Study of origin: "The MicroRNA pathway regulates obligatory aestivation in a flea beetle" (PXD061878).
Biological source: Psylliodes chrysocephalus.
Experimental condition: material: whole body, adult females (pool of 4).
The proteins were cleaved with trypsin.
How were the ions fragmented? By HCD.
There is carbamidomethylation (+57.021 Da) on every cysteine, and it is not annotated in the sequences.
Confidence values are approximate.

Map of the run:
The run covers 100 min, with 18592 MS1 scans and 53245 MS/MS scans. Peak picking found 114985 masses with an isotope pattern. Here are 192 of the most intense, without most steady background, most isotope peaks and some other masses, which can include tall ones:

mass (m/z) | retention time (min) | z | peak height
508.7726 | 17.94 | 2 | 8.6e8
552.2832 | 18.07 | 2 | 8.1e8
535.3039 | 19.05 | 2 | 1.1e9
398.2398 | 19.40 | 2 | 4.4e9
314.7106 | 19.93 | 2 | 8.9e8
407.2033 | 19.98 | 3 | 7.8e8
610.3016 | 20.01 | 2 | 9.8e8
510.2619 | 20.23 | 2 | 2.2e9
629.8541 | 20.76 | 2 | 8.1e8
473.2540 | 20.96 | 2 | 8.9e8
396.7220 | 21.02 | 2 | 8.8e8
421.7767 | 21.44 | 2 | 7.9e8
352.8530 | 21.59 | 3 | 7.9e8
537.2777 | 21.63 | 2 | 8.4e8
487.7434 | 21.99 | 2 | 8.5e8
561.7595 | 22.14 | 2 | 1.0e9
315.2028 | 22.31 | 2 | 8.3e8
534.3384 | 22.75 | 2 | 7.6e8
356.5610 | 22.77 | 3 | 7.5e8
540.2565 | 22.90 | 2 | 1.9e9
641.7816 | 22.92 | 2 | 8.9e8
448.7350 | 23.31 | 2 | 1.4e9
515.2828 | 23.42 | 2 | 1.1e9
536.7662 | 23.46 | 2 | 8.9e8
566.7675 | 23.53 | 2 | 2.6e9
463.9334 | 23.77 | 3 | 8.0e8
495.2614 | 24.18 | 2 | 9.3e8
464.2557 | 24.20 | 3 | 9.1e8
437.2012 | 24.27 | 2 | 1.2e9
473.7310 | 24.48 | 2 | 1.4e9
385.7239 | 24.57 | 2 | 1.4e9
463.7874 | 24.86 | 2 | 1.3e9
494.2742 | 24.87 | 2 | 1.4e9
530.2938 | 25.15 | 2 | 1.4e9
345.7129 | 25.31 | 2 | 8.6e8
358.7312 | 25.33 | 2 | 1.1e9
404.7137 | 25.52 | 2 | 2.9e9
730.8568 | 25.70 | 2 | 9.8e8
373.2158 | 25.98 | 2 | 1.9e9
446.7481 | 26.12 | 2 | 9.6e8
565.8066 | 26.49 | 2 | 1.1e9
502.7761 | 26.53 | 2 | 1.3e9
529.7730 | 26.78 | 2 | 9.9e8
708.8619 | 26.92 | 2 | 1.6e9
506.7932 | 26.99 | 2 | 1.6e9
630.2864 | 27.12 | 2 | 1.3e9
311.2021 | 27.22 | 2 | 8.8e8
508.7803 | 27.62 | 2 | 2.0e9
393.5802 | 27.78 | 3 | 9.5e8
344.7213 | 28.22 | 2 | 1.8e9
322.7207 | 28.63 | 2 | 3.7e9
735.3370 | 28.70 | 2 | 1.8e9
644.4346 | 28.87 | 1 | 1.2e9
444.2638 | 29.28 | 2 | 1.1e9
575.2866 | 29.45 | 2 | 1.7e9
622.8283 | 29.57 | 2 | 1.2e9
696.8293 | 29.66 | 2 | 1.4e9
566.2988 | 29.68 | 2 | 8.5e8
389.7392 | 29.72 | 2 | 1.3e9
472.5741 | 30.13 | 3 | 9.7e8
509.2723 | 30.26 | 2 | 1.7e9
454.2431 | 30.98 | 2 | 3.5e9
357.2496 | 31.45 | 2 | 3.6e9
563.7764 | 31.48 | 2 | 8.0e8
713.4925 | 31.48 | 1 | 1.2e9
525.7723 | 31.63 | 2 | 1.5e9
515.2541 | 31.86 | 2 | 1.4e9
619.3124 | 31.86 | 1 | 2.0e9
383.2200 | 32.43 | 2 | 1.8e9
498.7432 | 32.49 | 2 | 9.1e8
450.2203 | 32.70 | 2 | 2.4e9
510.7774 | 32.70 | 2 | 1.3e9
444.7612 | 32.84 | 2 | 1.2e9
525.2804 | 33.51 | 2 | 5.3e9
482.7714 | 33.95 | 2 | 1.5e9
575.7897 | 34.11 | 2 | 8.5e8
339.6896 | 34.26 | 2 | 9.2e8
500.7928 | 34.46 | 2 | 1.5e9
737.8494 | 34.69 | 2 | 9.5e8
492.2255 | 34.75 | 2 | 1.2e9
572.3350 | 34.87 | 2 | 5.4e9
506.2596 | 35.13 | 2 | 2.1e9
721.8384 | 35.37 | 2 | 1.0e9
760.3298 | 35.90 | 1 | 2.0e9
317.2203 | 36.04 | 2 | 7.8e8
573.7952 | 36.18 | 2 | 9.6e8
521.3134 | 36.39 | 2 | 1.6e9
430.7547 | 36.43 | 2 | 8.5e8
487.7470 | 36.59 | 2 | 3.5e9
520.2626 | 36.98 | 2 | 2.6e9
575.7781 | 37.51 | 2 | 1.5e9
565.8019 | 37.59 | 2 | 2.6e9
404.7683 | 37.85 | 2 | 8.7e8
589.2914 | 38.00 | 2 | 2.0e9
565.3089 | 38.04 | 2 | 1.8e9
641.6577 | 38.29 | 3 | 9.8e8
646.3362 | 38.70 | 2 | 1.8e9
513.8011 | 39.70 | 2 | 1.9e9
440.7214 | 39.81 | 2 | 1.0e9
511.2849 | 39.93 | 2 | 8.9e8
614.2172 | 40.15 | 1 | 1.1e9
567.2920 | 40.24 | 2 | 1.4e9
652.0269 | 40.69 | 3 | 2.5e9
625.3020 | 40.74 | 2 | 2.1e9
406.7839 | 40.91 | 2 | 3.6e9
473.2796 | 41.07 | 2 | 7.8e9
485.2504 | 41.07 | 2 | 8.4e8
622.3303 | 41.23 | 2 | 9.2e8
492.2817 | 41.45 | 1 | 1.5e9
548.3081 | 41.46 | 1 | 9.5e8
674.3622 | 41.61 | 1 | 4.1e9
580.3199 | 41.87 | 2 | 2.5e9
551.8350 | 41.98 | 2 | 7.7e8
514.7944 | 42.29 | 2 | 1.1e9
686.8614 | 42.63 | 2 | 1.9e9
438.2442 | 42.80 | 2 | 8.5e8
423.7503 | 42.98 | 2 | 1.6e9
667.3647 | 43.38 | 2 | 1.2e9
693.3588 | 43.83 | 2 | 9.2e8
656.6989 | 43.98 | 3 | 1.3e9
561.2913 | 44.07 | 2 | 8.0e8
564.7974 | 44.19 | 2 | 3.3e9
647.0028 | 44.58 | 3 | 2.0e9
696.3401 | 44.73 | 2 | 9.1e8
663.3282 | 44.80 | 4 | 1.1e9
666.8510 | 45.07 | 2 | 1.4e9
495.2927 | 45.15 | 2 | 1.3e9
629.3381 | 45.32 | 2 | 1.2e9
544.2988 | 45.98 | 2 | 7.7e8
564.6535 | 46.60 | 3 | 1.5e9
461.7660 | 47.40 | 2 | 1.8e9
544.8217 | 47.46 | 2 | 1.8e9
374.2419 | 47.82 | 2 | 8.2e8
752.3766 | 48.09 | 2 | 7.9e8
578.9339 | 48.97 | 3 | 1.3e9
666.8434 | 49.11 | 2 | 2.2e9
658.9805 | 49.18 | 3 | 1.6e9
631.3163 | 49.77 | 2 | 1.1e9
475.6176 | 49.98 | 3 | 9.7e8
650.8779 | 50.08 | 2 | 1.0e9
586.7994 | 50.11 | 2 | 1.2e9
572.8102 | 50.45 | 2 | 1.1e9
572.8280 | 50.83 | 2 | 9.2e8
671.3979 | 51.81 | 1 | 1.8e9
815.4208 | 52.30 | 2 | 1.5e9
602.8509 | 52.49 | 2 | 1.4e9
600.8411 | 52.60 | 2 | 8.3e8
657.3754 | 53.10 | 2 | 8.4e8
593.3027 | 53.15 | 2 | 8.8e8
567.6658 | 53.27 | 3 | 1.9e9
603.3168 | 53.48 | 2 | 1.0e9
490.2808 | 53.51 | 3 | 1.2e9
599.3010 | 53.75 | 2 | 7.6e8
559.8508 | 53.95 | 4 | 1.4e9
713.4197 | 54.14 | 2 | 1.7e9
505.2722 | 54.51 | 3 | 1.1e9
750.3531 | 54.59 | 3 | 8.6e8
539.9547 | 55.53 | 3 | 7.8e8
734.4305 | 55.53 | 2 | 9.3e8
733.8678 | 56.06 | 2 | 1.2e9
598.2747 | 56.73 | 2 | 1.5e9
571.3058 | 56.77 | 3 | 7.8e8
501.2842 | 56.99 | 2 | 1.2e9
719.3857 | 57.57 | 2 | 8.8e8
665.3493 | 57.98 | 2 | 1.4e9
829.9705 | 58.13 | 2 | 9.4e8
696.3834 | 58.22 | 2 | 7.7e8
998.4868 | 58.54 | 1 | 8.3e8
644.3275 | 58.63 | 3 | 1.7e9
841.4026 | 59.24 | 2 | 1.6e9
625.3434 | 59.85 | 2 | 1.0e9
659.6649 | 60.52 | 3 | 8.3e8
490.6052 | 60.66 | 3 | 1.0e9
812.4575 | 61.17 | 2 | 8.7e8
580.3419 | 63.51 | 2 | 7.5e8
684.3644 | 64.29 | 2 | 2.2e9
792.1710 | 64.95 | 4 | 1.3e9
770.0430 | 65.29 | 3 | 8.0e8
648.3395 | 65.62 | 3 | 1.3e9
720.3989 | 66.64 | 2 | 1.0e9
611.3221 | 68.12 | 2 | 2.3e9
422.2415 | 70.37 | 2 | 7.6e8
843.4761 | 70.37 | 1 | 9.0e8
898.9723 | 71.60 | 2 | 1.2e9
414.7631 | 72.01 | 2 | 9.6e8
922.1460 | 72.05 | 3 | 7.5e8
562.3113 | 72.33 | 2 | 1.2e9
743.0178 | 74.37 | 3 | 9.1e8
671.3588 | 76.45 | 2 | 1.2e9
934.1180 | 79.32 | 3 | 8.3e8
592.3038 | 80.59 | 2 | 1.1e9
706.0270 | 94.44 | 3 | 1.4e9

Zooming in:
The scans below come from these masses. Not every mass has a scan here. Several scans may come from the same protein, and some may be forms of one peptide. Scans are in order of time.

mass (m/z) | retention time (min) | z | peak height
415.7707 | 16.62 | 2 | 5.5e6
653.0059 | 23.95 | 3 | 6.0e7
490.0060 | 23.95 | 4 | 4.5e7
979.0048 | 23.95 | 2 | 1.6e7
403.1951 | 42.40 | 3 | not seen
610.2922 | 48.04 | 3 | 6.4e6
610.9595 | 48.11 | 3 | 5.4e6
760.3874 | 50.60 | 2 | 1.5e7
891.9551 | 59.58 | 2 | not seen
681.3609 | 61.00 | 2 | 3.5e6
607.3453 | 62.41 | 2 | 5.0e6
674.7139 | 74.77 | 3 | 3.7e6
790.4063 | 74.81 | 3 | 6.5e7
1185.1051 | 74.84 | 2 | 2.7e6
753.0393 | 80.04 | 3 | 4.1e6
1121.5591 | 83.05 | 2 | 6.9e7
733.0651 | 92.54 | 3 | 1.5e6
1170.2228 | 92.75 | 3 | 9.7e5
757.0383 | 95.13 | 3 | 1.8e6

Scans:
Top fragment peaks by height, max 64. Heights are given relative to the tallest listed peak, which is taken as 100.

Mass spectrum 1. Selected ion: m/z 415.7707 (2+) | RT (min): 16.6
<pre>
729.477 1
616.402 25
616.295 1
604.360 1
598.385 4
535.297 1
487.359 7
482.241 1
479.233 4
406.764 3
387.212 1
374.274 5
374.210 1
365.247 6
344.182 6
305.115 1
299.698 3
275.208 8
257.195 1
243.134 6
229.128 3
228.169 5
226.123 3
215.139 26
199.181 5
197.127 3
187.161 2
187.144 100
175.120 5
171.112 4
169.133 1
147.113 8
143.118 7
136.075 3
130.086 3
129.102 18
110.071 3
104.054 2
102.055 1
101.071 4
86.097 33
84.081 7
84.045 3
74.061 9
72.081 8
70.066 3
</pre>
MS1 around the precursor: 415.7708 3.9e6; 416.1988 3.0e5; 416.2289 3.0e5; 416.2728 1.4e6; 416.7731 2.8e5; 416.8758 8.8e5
Labelled peaks:
  147.113 y1 +K
  275.208 y2 +K
  374.274 y3 +V
  487.359 y4 +I
  616.402 y5 +E
  365.247 y6^2 +L
  215.139 b2 +TL
  344.182 b3 +E
  129.102 y1-H2O
  130.086 y1-NH3
  257.195 y2-H2O
  598.385 y5-H2O
  299.698 y5-H2O^2
  197.127 b2-H2O
  74.061 a1
  187.144 a2
  406.764 precursor-H2O^2
  228.169 int. VK
  243.134 int. LE
  72.081 V immonium
  84.045 E-H2O immonium
  84.081 K-NH3 immonium
  86.097 L/I immonium
  102.055 E immonium
Ranking: {"TLEIVKK": "50%", "TLELVKK": "50%"}
Source protein: Aconitate hydratase, mitochondrial (PSYICH_LOCUS15597, A0A9P0GMS2)

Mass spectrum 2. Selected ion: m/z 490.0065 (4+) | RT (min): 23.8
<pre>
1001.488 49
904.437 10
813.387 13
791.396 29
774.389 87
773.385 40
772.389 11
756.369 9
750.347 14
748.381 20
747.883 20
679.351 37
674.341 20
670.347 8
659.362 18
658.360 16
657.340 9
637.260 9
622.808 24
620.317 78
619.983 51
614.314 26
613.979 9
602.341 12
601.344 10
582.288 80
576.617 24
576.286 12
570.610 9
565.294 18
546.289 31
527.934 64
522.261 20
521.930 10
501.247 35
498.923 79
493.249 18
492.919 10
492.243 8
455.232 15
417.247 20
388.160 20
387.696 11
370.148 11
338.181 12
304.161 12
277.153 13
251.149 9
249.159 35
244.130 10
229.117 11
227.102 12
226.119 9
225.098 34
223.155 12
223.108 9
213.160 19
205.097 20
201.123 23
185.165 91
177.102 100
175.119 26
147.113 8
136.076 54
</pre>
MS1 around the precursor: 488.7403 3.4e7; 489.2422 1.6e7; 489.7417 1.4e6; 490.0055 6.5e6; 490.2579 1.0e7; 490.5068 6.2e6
Labelled peaks:
  175.119 y1 +R
  304.161 y2 +E
  417.247 y3 +I
  546.289 y4 +E
  674.341 y5 +Q
  904.437 y7 +ET
  1001.488 y8 +P
  501.247 y8^2
  565.294 y9^2 +K
  622.808 y10^2 +D
  679.351 y11^2 +I
  747.883 y12^2 +H
  498.923 y12^3
  791.396 y13^2 +S
  527.934 y13^3
  582.288 y14^3 +Y
  619.983 y15^3 +L
  213.160 b2 +VL
  492.243 y8-H2O^2
  670.347 y11-H2O^2
  185.165 a2
  201.123 int. ID-CO
  223.155 int. HI-CO
  225.098 int. SH
  227.102 int. PE
  229.117 int. ID
  244.130 int. DK
  249.159 int. LY-CO
  251.149 int. HI
  277.153 int. LY
  338.181 int. SHI
  370.148 int. YSH-H2O
  388.160 int. YSH
  136.076 Y immonium
  620.317 y15^3 isotope
  748.381 y12^2 isotope
Ranking: {"VLYSHIDKPETQEIER": "99%"}
Source protein: Aconitate hydratase, mitochondrial (PSYICH_LOCUS15597, A0A9P0GMS2)

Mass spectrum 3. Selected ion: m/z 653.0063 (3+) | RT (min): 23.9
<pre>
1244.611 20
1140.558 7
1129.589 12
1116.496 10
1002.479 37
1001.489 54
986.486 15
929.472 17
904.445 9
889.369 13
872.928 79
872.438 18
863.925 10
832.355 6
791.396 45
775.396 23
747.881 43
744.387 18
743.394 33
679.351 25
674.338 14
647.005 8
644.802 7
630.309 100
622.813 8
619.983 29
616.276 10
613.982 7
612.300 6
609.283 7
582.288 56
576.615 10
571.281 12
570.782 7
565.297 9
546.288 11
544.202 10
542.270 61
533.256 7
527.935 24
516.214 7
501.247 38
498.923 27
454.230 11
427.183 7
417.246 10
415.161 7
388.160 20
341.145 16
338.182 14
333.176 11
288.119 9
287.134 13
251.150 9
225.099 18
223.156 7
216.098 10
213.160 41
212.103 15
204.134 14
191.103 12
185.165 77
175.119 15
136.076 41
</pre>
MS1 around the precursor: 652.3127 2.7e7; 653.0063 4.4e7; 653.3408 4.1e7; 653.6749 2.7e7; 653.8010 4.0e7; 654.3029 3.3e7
Same neutral mass as scan 2, in a different charge state and at about the same time. Recurring here: scan 2's y9^2, y10^2, y11^2, y12^2, y13^2, y13^3, y14^3 and y15^3.
Labelled peaks:
  175.119 y1 +R
  417.246 y3 +IE
  546.288 y4 +E
  775.396 y6 +TQ
  904.445 y7 +E
  1001.489 y8 +P
  501.247 y8^2
  1129.589 y9 +K
  565.297 y9^2
  1244.611 y10 +D
  622.813 y10^2
  679.351 y11^2 +I
  747.881 y12^2 +H
  791.396 y13^2 +S
  527.935 y13^3
  872.928 y14^2 +Y
  582.288 y14^3
  929.472 y15^2 +L
  619.983 y15^3
  213.160 b2 +VL
  287.134 y2-NH3
  863.925 y14-H2O^2
  185.165 a2
  647.005 precursor-H2O^3
  223.156 int. HI-CO
  225.099 int. SH
  251.150 int. HI
  338.182 int. SHI
  388.160 int. YSH
  136.076 Y immonium
Ranking: {"VLYSHIDKPETQEIER": "99%"}
Source protein: Aconitate hydratase, mitochondrial (PSYICH_LOCUS15597, A0A9P0GMS2)
Likely co-fragmented peptide: YGPNELPAEEGK (2+), giving y2 204.134, y3 333.176, y5 533.256, y6 630.309, y7 743.394, y8 872.438, y11 1140.558

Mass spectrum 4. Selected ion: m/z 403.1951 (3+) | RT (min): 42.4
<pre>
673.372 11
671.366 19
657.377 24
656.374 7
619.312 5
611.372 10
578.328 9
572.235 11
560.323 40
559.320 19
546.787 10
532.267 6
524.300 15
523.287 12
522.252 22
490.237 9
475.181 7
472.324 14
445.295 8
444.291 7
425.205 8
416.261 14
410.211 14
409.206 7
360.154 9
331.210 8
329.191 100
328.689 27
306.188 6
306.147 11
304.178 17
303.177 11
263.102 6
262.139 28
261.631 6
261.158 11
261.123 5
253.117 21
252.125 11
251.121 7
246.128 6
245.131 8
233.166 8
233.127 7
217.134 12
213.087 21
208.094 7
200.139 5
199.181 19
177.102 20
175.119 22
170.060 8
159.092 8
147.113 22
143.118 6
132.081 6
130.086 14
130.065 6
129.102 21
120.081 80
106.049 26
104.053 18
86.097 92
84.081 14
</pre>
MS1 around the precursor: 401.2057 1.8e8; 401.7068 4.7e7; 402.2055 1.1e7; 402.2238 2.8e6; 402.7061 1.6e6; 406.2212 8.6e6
Labelled peaks:
  147.113 y1 +K
  262.139 y2 +D
  425.205 y3 +Y
  522.252 y4 +P
  261.631 y4^2
  263.102 b2 +FD
  360.154 b3 +P
  475.181 b4 +D
  572.235 b5 +P
  129.102 y1-H2O
  130.086 y1-NH3
  253.117 y4-NH3^2
  84.081 K-NH3 immonium
  86.097 L/I immonium
  120.081 F immonium
Ranking: {"FDPDPLPYDK as its M+1 isotope": "99%"}
Source protein: Aconitate hydratase, mitochondrial (PSYICH_LOCUS15597, A0A9P0GMS2)

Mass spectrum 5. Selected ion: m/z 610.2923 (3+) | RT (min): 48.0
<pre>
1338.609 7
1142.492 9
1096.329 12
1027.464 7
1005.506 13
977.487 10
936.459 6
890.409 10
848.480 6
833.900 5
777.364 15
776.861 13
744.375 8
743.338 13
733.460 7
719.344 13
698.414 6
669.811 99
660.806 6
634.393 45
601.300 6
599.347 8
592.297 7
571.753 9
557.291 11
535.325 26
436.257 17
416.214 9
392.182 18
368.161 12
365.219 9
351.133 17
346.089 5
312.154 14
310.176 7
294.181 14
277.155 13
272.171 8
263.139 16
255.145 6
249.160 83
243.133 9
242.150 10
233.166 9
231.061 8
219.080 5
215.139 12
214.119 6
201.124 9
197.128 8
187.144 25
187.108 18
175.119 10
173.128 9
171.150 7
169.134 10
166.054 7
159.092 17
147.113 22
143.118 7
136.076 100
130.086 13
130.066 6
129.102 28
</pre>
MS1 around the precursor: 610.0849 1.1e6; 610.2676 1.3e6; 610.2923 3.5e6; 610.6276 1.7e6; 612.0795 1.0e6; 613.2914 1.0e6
Labelled peaks:
  147.113 y1 +K
  310.176 y2 +Y
  743.338 y7
  890.409 y8 +F
  1027.464 y9 +H
  1142.492 y10 +D
  571.753 y10^2
  1338.609 y12 +PV
  669.811 y12^2
  719.344 y13^2 +V
  776.861 y14^2 +D
  277.155 b2 +YI
  392.182 b3 +D
  129.102 y1-H2O
  130.086 y1-NH3
  660.806 y12-H2O^2
  249.160 a2
  169.134 int. VP-CO
  197.128 int. VP
  312.154 int. DVP
  136.076 Y immonium
  777.364 y14^2 isotope
Ranking: {"YIDVPVDHFSAMGSYK": "99%"}
Source protein: Lysosomal Pro-X carboxypeptidase (PSYICH_LOCUS8382, A0A9P0GGQ9)
Likely co-fragmented peptide: M[Oxidation]ADSGGTDDDDVVVAAFK (3+), giving b2 219.080, y2 294.181, y3 365.219, y4 436.257, y5 535.325, y6 634.393, y7 733.460

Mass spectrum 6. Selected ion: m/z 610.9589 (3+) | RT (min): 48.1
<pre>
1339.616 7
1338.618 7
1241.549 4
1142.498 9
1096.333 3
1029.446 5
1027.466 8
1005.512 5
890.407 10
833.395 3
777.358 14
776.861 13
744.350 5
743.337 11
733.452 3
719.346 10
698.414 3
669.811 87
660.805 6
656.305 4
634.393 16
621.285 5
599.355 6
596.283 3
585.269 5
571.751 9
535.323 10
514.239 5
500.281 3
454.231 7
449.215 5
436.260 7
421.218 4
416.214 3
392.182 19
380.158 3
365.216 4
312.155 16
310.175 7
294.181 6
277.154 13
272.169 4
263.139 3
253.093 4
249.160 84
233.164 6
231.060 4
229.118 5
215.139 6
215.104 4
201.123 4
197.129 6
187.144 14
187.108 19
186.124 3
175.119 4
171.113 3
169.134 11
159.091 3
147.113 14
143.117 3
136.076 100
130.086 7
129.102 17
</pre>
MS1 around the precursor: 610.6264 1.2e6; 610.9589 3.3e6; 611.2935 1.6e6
Labelled peaks:
  147.113 y1 +K
  310.175 y2 +Y
  454.231 y4 +GS
  585.269 y5 +M
  656.305 y6 +A
  743.337 y7 +S
  890.407 y8 +F
  1027.466 y9 +H
  514.239 y9^2
  1142.498 y10 +D
  571.751 y10^2
  1241.549 y11 +V
  621.285 y11^2
  1338.618 y12 +P
  669.811 y12^2
  719.346 y13^2 +V
  776.861 y14^2 +D
  833.395 y15^2 +I
  277.154 b2 +YI
  392.182 b3 +D
  129.102 y1-H2O
  130.086 y1-NH3
  660.805 y12-H2O^2
  249.160 a2
  169.134 int. VP-CO
  187.108 int. DV-CO
  197.129 int. VP
  201.123 int. ID-CO
  215.104 int. DV
  229.118 int. ID
  253.093 int. DH
  312.155 int. DVP
  449.215 int. PVDH
  596.283 int. PVDHF
  136.076 Y immonium
  777.358 y14^2 isotope
  1339.616 y12 isotope
Ranking: {"YIDVPVDHFSAMGSYK as its M+2 isotope": "99%"}
Source protein: Lysosomal Pro-X carboxypeptidase (PSYICH_LOCUS8382, A0A9P0GGQ9)

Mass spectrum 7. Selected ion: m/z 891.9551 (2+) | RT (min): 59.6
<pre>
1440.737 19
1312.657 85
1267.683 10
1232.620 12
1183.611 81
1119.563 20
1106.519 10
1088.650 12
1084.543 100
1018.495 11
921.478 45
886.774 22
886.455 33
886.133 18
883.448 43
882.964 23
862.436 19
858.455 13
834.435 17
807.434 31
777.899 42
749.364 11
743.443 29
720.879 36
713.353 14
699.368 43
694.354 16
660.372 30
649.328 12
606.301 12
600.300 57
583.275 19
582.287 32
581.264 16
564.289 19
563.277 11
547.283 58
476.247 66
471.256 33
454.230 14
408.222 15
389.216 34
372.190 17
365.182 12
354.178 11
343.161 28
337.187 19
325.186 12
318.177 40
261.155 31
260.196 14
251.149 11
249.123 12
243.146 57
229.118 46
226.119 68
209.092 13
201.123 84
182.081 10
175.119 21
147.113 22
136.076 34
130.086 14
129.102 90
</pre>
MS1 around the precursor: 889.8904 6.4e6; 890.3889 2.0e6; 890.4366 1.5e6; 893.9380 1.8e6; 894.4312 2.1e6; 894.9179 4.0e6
Labelled peaks:
  147.113 y1 +K
  261.155 y2 +N
  318.177 y3 +G
  389.216 y4 +A
  476.247 y5 +S
  547.283 y6 +A
  660.372 y7 +L
  807.434 y8 +F
  921.478 y9 +N
  1084.543 y10 +Y
  1183.611 y11 +V
  1312.657 y12 +E
  1440.737 y13 +K
  720.879 y13^2
  777.899 y14^2 +N
  834.435 y15^2 +I
  229.118 b2 +DI
  343.161 b3 +N
  471.256 b4 +K
  600.300 b5 +E
  699.368 b6 +V
  862.436 b7 +Y
  129.102 y1-H2O
  130.086 y1-NH3
  243.146 y2-H2O
  372.190 y4-NH3
  454.230 b4-NH3
  582.287 b5-H2O
  583.275 b5-NH3
  1106.519 b9-NH3
  201.123 a2
  883.448 precursor-NH3^2
  136.076 Y immonium
Ranking: {"DINKEVYNFLASAGNK": "99%"}
Source protein: Aconitate hydratase, mitochondrial (PSYICH_LOCUS15597, A0A9P0GMS2)

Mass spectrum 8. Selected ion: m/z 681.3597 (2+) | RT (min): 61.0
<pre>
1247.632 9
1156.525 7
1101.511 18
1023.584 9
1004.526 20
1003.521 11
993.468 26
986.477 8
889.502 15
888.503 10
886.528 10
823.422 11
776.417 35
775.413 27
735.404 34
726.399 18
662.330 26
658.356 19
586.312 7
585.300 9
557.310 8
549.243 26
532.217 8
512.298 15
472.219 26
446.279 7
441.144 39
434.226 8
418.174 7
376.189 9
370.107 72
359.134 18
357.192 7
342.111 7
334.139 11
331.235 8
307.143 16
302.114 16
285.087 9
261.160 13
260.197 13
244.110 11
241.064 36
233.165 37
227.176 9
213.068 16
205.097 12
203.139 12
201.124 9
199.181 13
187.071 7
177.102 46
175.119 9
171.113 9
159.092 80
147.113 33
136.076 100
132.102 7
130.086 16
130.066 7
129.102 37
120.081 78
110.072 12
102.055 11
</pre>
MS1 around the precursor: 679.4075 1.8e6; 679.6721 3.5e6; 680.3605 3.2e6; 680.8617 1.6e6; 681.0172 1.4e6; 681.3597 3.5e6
Labelled peaks:
  147.113 y1 +K
  307.143 y2 +C
  549.243 y4 +NQ
  662.330 y5 +I
  775.413 y6 +I
  888.503 y7 +I
  1003.521 y8 +D
  171.113 b2 +LG
  357.192 b3 +W
  472.219 b4 +D
  585.300 b5 +I
  129.102 y1-H2O
  130.086 y1-NH3
  418.174 y3-NH3
  532.217 y4-NH3
  557.310 a5
  359.134 int. GWD
  159.092 W immonium
  776.417 y6 isotope
  889.502 y7 isotope
  1004.526 y8 isotope
Ranking: {"LGWDIIINQCK as its M+2 isotope": "99%"}
Source protein: Lysosomal Pro-X carboxypeptidase (PSYICH_LOCUS8382, A0A9P0GGQ9)

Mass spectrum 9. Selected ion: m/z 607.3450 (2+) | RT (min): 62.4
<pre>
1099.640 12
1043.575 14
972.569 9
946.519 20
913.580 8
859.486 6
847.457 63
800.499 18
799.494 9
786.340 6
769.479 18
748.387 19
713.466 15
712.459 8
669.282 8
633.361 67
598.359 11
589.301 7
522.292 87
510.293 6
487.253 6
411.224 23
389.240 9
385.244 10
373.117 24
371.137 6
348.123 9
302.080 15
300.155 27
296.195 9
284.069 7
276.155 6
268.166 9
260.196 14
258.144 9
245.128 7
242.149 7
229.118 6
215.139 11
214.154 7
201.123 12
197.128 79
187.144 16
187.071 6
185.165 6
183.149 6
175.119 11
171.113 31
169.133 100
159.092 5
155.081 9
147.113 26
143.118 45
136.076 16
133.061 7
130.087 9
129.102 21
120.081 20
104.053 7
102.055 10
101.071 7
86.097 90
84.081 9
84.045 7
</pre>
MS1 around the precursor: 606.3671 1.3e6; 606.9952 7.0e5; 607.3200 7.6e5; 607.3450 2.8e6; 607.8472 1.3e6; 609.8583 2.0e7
Labelled peaks:
  147.113 y1 +K
  276.155 y2 +E
  389.240 y3 +L
  633.361 y5 +PF
  748.387 y6 +D
  847.457 y7 +V
  946.519 y8 +V
  1043.575 y9 +P
  522.292 y9^2
  171.113 b2 +GL
  268.166 b3 +P
  129.102 y1-H2O
  130.087 y1-NH3
  258.144 y2-H2O
  143.118 a2
  169.133 int. PV-CO
  197.128 int. PV
  245.128 int. PF
  296.195 int. PVV
  411.224 int. PVVD
  487.253 int. PFLE
  84.045 E-H2O immonium
  84.081 K-NH3 immonium
  86.097 L/I immonium
  102.055 E immonium
  120.081 F immonium
Ranking: {"GLPVVDPFLEK": "99%"}
Source protein: CBS domain-containing protein (PSYICH_LOCUS9213, A0A9P0CZD5)

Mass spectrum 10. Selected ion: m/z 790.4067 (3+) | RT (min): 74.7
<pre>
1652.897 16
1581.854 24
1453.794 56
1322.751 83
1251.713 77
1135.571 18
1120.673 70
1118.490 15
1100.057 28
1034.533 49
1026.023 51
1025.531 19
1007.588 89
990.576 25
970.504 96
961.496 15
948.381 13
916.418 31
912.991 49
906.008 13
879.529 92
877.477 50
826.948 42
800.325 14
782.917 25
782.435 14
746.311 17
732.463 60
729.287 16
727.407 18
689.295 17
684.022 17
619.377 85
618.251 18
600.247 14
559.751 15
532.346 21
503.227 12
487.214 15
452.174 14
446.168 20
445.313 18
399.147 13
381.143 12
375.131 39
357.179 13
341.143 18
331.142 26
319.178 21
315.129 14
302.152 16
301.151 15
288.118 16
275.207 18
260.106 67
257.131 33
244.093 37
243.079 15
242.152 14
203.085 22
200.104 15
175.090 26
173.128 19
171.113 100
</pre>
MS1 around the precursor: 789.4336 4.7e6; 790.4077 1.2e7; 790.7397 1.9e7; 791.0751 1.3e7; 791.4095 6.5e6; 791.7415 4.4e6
Labelled peaks:
  275.207 y2 +KK
  445.313 y4 +GL
  532.346 y5 +S
  619.377 y6 +S
  732.463 y7 +I
  879.529 y8 +F
  1007.588 y9 +Q
  1120.673 y10 +L
  1251.713 y11 +M
  1322.751 y12 +A
  1453.794 y13 +M
  727.407 y13^2
  1581.854 y14 +Q
  1652.897 y15 +A
  826.948 y15^2
  877.477 y16^2 +T
  912.991 y17^2 +A
  970.504 y18^2 +D
  1034.533 y19^2 +Q
  1100.057 y20^2 +M
  1135.571 y21^2 +A
  171.113 b2 +VA
  302.152 b3 +M
  916.418 b9
  1118.490 b11 +MA
  782.917 y14-NH3^2
  961.496 y18-H2O^2
  1025.531 y19-H2O^2
  1026.023 y19-NH3^2
  175.090 int. AM-CO
  200.104 int. AQ
  203.085 int. AM
  242.152 int. LQ
  244.093 int. QD
  260.106 int. MQ
  288.118 int. DAT
  301.151 int. TAQ
  315.129 int. QDA
  331.142 int. AMQ
  375.131 int. MQD
  446.168 int. AMQD
Ranking: {"VAMQDATAQMAMLQFISSGLKK": "99%"}
Source protein: Aconitate hydratase, mitochondrial (PSYICH_LOCUS15597, A0A9P0GMS2)

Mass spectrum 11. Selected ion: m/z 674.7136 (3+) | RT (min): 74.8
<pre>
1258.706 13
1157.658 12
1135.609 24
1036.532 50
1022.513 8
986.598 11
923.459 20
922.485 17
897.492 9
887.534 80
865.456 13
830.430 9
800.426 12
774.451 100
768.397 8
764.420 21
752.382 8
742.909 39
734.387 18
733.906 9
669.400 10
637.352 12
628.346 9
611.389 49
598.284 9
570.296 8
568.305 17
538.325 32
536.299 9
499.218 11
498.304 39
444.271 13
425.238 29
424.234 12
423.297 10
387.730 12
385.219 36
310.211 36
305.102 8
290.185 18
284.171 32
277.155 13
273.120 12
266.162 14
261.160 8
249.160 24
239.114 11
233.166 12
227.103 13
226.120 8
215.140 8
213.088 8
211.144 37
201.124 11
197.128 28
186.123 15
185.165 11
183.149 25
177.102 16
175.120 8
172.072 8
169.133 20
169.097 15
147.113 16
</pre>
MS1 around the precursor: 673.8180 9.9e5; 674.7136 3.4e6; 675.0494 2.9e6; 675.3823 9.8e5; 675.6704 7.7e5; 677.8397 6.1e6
Labelled peaks:
  147.113 y1 +K
  284.171 y2 +H
  385.219 y3 +T
  498.304 y4 +L
  611.389 y5 +I
  774.451 y6 +Y
  387.730 y6^2
  887.534 y7 +L
  444.271 y7^2
  986.598 y8 +V
  1157.658 y10 +GN
  1258.706 y11 +T
  742.909 y13^2 +PE
  800.426 y14^2 +D
  211.144 b2 +LP
  310.211 b3 +V
  423.297 b4 +I
  538.325 b5 +D
  764.420 b7 +PE
  865.456 b8 +T
  922.485 b9 +G
  1036.532 b10 +N
  1135.609 b11 +V
  266.162 y2-H2O
  733.906 y13-H2O^2
  734.387 y13-NH3^2
  897.492 y16-H2O^2
  183.149 a2
  169.133 int. PV-CO
  172.072 int. GN
  197.128 int. PV
  213.088 int. DP
  215.140 int. LT
  227.103 int. PE
  239.114 int. TH
  249.160 int. LY-CO
  273.120 int. TGN
  277.155 int. LY
  425.238 int. PVID
  499.218 int. PETGN
  598.284 int. PETGNV
Ranking: {"LPVIDPETGNVLYILTHK": "95%"}
Source protein: CBS domain-containing protein (PSYICH_LOCUS9213, A0A9P0CZD5)

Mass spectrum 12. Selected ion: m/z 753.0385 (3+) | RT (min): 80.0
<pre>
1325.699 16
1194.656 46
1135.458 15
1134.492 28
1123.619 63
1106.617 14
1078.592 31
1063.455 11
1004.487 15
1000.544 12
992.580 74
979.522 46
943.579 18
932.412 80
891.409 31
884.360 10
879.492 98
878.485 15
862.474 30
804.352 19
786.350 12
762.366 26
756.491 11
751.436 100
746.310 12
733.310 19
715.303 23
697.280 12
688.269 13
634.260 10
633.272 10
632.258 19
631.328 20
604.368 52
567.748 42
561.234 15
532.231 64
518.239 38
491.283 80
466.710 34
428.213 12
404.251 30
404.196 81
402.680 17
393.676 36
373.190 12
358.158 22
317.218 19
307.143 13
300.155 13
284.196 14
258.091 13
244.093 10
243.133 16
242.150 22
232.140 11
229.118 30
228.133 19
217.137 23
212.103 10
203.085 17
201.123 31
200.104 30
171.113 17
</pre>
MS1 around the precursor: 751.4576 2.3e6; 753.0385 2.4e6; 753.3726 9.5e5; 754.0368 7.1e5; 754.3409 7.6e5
Labelled peaks:
  317.218 y3 +GLK
  404.251 y4 +S
  491.283 y5 +S
  604.368 y6 +I
  751.436 y7 +F
  879.492 y8 +Q
  992.580 y9 +L
  1123.619 y10 +M
  1194.656 y11 +A
  1325.699 y12 +M
  171.113 b2 +VA
  561.234 b5 +M[Oxidation]QD
  804.352 b8 +ATA
  932.412 b9 +Q
  1063.455 b10 +M
  1134.492 b11 +A
  862.474 y8-NH3
  715.303 b7-H2O
  786.350 b8-H2O
  200.104 int. AQ
  201.123 int. IS
  203.085 int. MA
  242.150 int. LQ
  244.093 int. QD
  373.190 int. MLQ
Ranking: {"VAM[Oxidation]QDATAQMAMLQFISSGLK": "99%"}
Source protein: Aconitate hydratase, mitochondrial (PSYICH_LOCUS15597, A0A9P0GMS2)

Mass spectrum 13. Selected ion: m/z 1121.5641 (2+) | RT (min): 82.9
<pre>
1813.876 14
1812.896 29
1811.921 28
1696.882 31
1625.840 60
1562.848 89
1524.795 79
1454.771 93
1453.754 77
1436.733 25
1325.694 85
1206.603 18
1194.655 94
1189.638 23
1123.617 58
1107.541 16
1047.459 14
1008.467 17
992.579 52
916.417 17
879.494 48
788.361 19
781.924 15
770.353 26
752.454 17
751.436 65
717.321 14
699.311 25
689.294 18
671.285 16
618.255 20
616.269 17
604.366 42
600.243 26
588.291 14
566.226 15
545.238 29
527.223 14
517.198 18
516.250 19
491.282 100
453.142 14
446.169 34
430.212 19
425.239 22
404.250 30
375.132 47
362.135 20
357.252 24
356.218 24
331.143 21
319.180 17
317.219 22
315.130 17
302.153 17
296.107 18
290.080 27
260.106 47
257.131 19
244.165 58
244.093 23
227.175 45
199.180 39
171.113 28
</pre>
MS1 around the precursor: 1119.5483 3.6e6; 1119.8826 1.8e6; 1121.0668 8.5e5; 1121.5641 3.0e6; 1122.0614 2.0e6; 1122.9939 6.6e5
Labelled peaks:
  317.219 y3 +GLK
  404.250 y4 +S
  491.282 y5 +S
  604.366 y6 +I
  751.436 y7 +F
  879.494 y8 +Q
  992.579 y9 +L
  1123.617 y10 +M
  1194.655 y11 +A
  1325.694 y12 +M
  1453.754 y13 +Q
  1524.795 y14 +A
  1625.840 y15 +T
  1696.882 y16 +A
  171.113 b2 +VA
  302.153 b3 +M
  430.212 b4 +Q
  545.238 b5 +D
  717.321 b7 +AT
  788.361 b8 +A
  916.417 b9 +Q
  1047.459 b10 +M
  1436.733 y13-NH3
  527.223 b5-H2O
  699.311 b7-H2O
  770.353 b8-H2O
  244.093 int. QD
  260.106 int. MQ
  315.130 int. QDA
  331.143 int. AMQ
  375.132 int. MQD
  446.169 int. AMQD
Ranking: {"VAMQDATAQMAMLQFISSGLK as its M+1 isotope": "99%"}
Source protein: Aconitate hydratase, mitochondrial (PSYICH_LOCUS15597, A0A9P0GMS2)

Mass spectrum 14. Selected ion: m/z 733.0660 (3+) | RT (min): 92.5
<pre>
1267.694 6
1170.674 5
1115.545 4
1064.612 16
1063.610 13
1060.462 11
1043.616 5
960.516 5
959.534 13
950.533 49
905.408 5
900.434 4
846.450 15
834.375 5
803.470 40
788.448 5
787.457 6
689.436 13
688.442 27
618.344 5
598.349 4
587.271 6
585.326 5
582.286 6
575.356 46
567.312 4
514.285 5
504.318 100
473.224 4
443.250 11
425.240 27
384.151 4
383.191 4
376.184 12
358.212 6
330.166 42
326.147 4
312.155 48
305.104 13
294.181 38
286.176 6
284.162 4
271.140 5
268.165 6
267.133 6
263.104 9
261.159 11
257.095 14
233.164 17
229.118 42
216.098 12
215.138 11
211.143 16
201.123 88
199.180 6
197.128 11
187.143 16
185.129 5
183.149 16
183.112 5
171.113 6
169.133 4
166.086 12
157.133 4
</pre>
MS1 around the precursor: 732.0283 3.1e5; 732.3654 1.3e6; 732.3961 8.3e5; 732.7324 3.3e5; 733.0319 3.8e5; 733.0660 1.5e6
Labelled peaks:
  294.181 y2 +FK
  504.318 y4 +PI
  575.356 y5 +A
  688.442 y6 +I
  803.470 y7 +D
  950.533 y8 +F
  1063.610 y9 +L
  1267.694 y11 +GF
  229.118 b2 +DI
  330.166 b3 +T
  443.250 b4 +I
  514.285 b5 +A
  585.326 b6 +A
  312.155 b3-H2O
  425.240 b4-H2O
  567.312 b6-H2O
  1115.545 b11-NH3
  201.123 a2
  157.133 int. IA-CO
  183.149 int. PI-CO
  185.129 int. IA
  187.143 int. IT-CO
  197.128 int. IT-H2O
  211.143 int. PI
  215.138 int. IT
  216.098 int. NT
  233.164 int. FL-CO
  261.159 int. FL
  263.104 int. FD
  268.165 int. TIA-H2O
  271.140 int. AAQ
  286.176 int. TIA
  358.212 int. PIF
  376.184 int. LFD
  1064.612 y9 isotope
Ranking: {"DITIAAQNTGFLFDIAPIFK as its M+2 isotope": "98%"}
Source protein: Lysosomal Pro-X carboxypeptidase (PSYICH_LOCUS8382, A0A9P0GGQ9)

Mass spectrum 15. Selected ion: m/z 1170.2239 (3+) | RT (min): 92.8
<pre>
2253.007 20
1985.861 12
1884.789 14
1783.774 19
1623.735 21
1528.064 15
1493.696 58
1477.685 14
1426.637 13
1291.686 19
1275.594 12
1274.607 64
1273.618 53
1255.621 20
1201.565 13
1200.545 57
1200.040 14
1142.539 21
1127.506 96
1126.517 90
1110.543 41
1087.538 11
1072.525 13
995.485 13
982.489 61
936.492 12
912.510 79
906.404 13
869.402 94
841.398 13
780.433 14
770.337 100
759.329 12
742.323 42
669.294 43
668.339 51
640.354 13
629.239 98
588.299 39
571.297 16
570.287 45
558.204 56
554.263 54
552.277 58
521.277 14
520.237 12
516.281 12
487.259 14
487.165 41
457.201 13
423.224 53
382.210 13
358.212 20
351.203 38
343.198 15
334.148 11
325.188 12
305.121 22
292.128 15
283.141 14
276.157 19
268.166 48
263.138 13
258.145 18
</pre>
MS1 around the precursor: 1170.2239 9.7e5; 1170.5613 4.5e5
Labelled peaks:
  276.157 y2 +EK
  423.224 y3 +F
  554.263 y4 +M
  669.294 y5 +D
  770.337 y6 +T
  869.402 y7 +V
  982.489 y8 +I
  1110.543 y9 +Q
  1273.618 y10 +Y
  1493.696 y12 +GY
  1126.517 y19^2
  1200.040 y20^2 +F
  343.198 b4
  588.299 b7 +SSA
  1255.621 b12
  258.145 y2-H2O
  325.188 b4-H2O
  570.287 b7-H2O
  780.433 b9-H2O
  268.166 int. PGL
  292.128 int. YQ
  358.212 int. PIF
  521.277 int. PIFY
  668.339 int. PIFYF
  1200.545 y20^2 isotope
Ranking: {"GALTSSAPIFYFPGLTTCEGYYQIVTDMFEK as its M+2 isotope": "90%"}
Source protein: Lysosomal Pro-X carboxypeptidase (PSYICH_LOCUS8382, A0A9P0GGQ9)

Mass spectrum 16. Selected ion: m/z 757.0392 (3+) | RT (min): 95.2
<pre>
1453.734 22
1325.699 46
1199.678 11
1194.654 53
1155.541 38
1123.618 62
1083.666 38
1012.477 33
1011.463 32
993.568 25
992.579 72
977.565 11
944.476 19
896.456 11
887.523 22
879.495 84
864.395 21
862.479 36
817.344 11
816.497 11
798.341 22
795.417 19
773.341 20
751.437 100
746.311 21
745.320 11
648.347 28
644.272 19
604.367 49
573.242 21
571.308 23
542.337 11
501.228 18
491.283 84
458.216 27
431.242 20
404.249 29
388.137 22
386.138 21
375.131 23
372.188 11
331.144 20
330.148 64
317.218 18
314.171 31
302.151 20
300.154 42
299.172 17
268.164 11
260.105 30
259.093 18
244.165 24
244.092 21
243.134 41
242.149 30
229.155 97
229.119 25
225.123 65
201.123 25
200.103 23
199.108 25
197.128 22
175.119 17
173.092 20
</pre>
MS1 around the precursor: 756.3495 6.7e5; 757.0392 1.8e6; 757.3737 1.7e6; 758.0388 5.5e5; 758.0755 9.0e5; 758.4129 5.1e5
Compared with scan 12, the neutral mass is about 12.00 Da heavier. Recurring here: scan 12's y5, y6, y7, y8, y9, y10, y11 and y12.
Labelled peaks:
  317.218 y3 +GLK
  404.249 y4 +S
  491.283 y5 +S
  604.367 y6 +I
  751.437 y7 +F
  879.495 y8 +Q
  992.579 y9 +L
  1123.618 y10 +M
  1194.654 y11 +A
  1325.699 y12 +M
  199.108 b2 +[Formyl]-VA
  330.148 b3 +M
  644.272 b6 +QDA
  745.320 b7 +T
  431.242 y8-H2O^2
  798.341 b8-H2O
  302.151 a3
  173.092 int. AT
  200.103 int. AQ
  201.123 int. IS
  242.149 int. LQ
  244.092 int. QD
  260.105 int. MQ
  331.144 int. AMQ
  372.188 int. ATAQ
  375.131 int. MQD
Ranking: {"[Formyl]-VAMQDATAQMAMLQFISSGLK": "85%"}
Source protein: Aconitate hydratase, mitochondrial (PSYICH_LOCUS15597, A0A9P0GMS2)

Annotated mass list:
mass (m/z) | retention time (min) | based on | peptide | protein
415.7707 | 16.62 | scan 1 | TLEIVKK (I or L uncertain) | Aconitate hydratase, mitochondrial (A0A9P0GMS2)
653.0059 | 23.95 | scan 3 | VLYSHIDKPETQEIER | Aconitate hydratase, mitochondrial (A0A9P0GMS2)
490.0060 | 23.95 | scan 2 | VLYSHIDKPETQEIER | Aconitate hydratase, mitochondrial (A0A9P0GMS2)
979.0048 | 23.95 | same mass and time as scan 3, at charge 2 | VLYSHIDKPETQEIER | Aconitate hydratase, mitochondrial (A0A9P0GMS2)
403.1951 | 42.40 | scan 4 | FDPDPLPYDK as its M+1 isotope | Aconitate hydratase, mitochondrial (A0A9P0GMS2)
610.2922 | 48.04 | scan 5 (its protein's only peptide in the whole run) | YIDVPVDHFSAMGSYK | Lysosomal Pro-X carboxypeptidase (A0A9P0GGQ9) (rests on one peptide)
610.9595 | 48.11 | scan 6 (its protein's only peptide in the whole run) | YIDVPVDHFSAMGSYK as its M+2 isotope | Lysosomal Pro-X carboxypeptidase (A0A9P0GGQ9) (rests on one peptide)
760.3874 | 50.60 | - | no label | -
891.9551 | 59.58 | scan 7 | DINKEVYNFLASAGNK | Aconitate hydratase, mitochondrial (A0A9P0GMS2)
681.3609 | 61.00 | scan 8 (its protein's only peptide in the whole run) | LGWDIIINQCK as its M+2 isotope | Lysosomal Pro-X carboxypeptidase (A0A9P0GGQ9) (rests on one peptide)
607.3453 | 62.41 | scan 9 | GLPVVDPFLEK | CBS domain-containing protein (A0A9P0CZD5)
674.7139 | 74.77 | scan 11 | LPVIDPETGNVLYILTHK | CBS domain-containing protein (A0A9P0CZD5)
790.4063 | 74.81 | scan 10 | VAMQDATAQMAMLQFISSGLKK | Aconitate hydratase, mitochondrial (A0A9P0GMS2)
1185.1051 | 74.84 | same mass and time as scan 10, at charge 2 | VAMQDATAQMAMLQFISSGLKK | Aconitate hydratase, mitochondrial (A0A9P0GMS2)
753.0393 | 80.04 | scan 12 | VAM[Oxidation]QDATAQMAMLQFISSGLK | Aconitate hydratase, mitochondrial (A0A9P0GMS2)
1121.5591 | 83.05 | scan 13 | VAMQDATAQMAMLQFISSGLK as its M+1 isotope | Aconitate hydratase, mitochondrial (A0A9P0GMS2)
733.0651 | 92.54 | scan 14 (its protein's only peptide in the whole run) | DITIAAQNTGFLFDIAPIFK as its M+2 isotope | Lysosomal Pro-X carboxypeptidase (A0A9P0GGQ9) (rests on one peptide)
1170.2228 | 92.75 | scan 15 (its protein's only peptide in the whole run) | GALTSSAPIFYFPGLTTCEGYYQIVTDMFEK as its M+2 isotope | Lysosomal Pro-X carboxypeptidase (A0A9P0GGQ9) (rests on one peptide)
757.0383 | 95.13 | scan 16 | [Formyl]-VAMQDATAQMAMLQFISSGLK | Aconitate hydratase, mitochondrial (A0A9P0GMS2)

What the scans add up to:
- Scans 1, 2, 3, 4, 7, 10, 12, 13 and 16: 6 peptides of Aconitate hydratase, mitochondrial (PSYICH_LOCUS15597, A0A9P0GMS2). These scans cover residues 44-53, 57-63, 75-90, 102-123 and 151-166 of its 786 residues.
- Scans 5, 6, 8, 14 and 15: 4 peptides of Lysosomal Pro-X carboxypeptidase (PSYICH_LOCUS8382, A0A9P0GGQ9). These scans cover residues 40-55, 83-102, 190-220 and 232-242 of its 485 residues.
- Scans 9 and 11: 2 peptides of CBS domain-containing protein (PSYICH_LOCUS9213, A0A9P0CZD5). These scans cover residues 573-583 and 719-736 of its 1009 residues.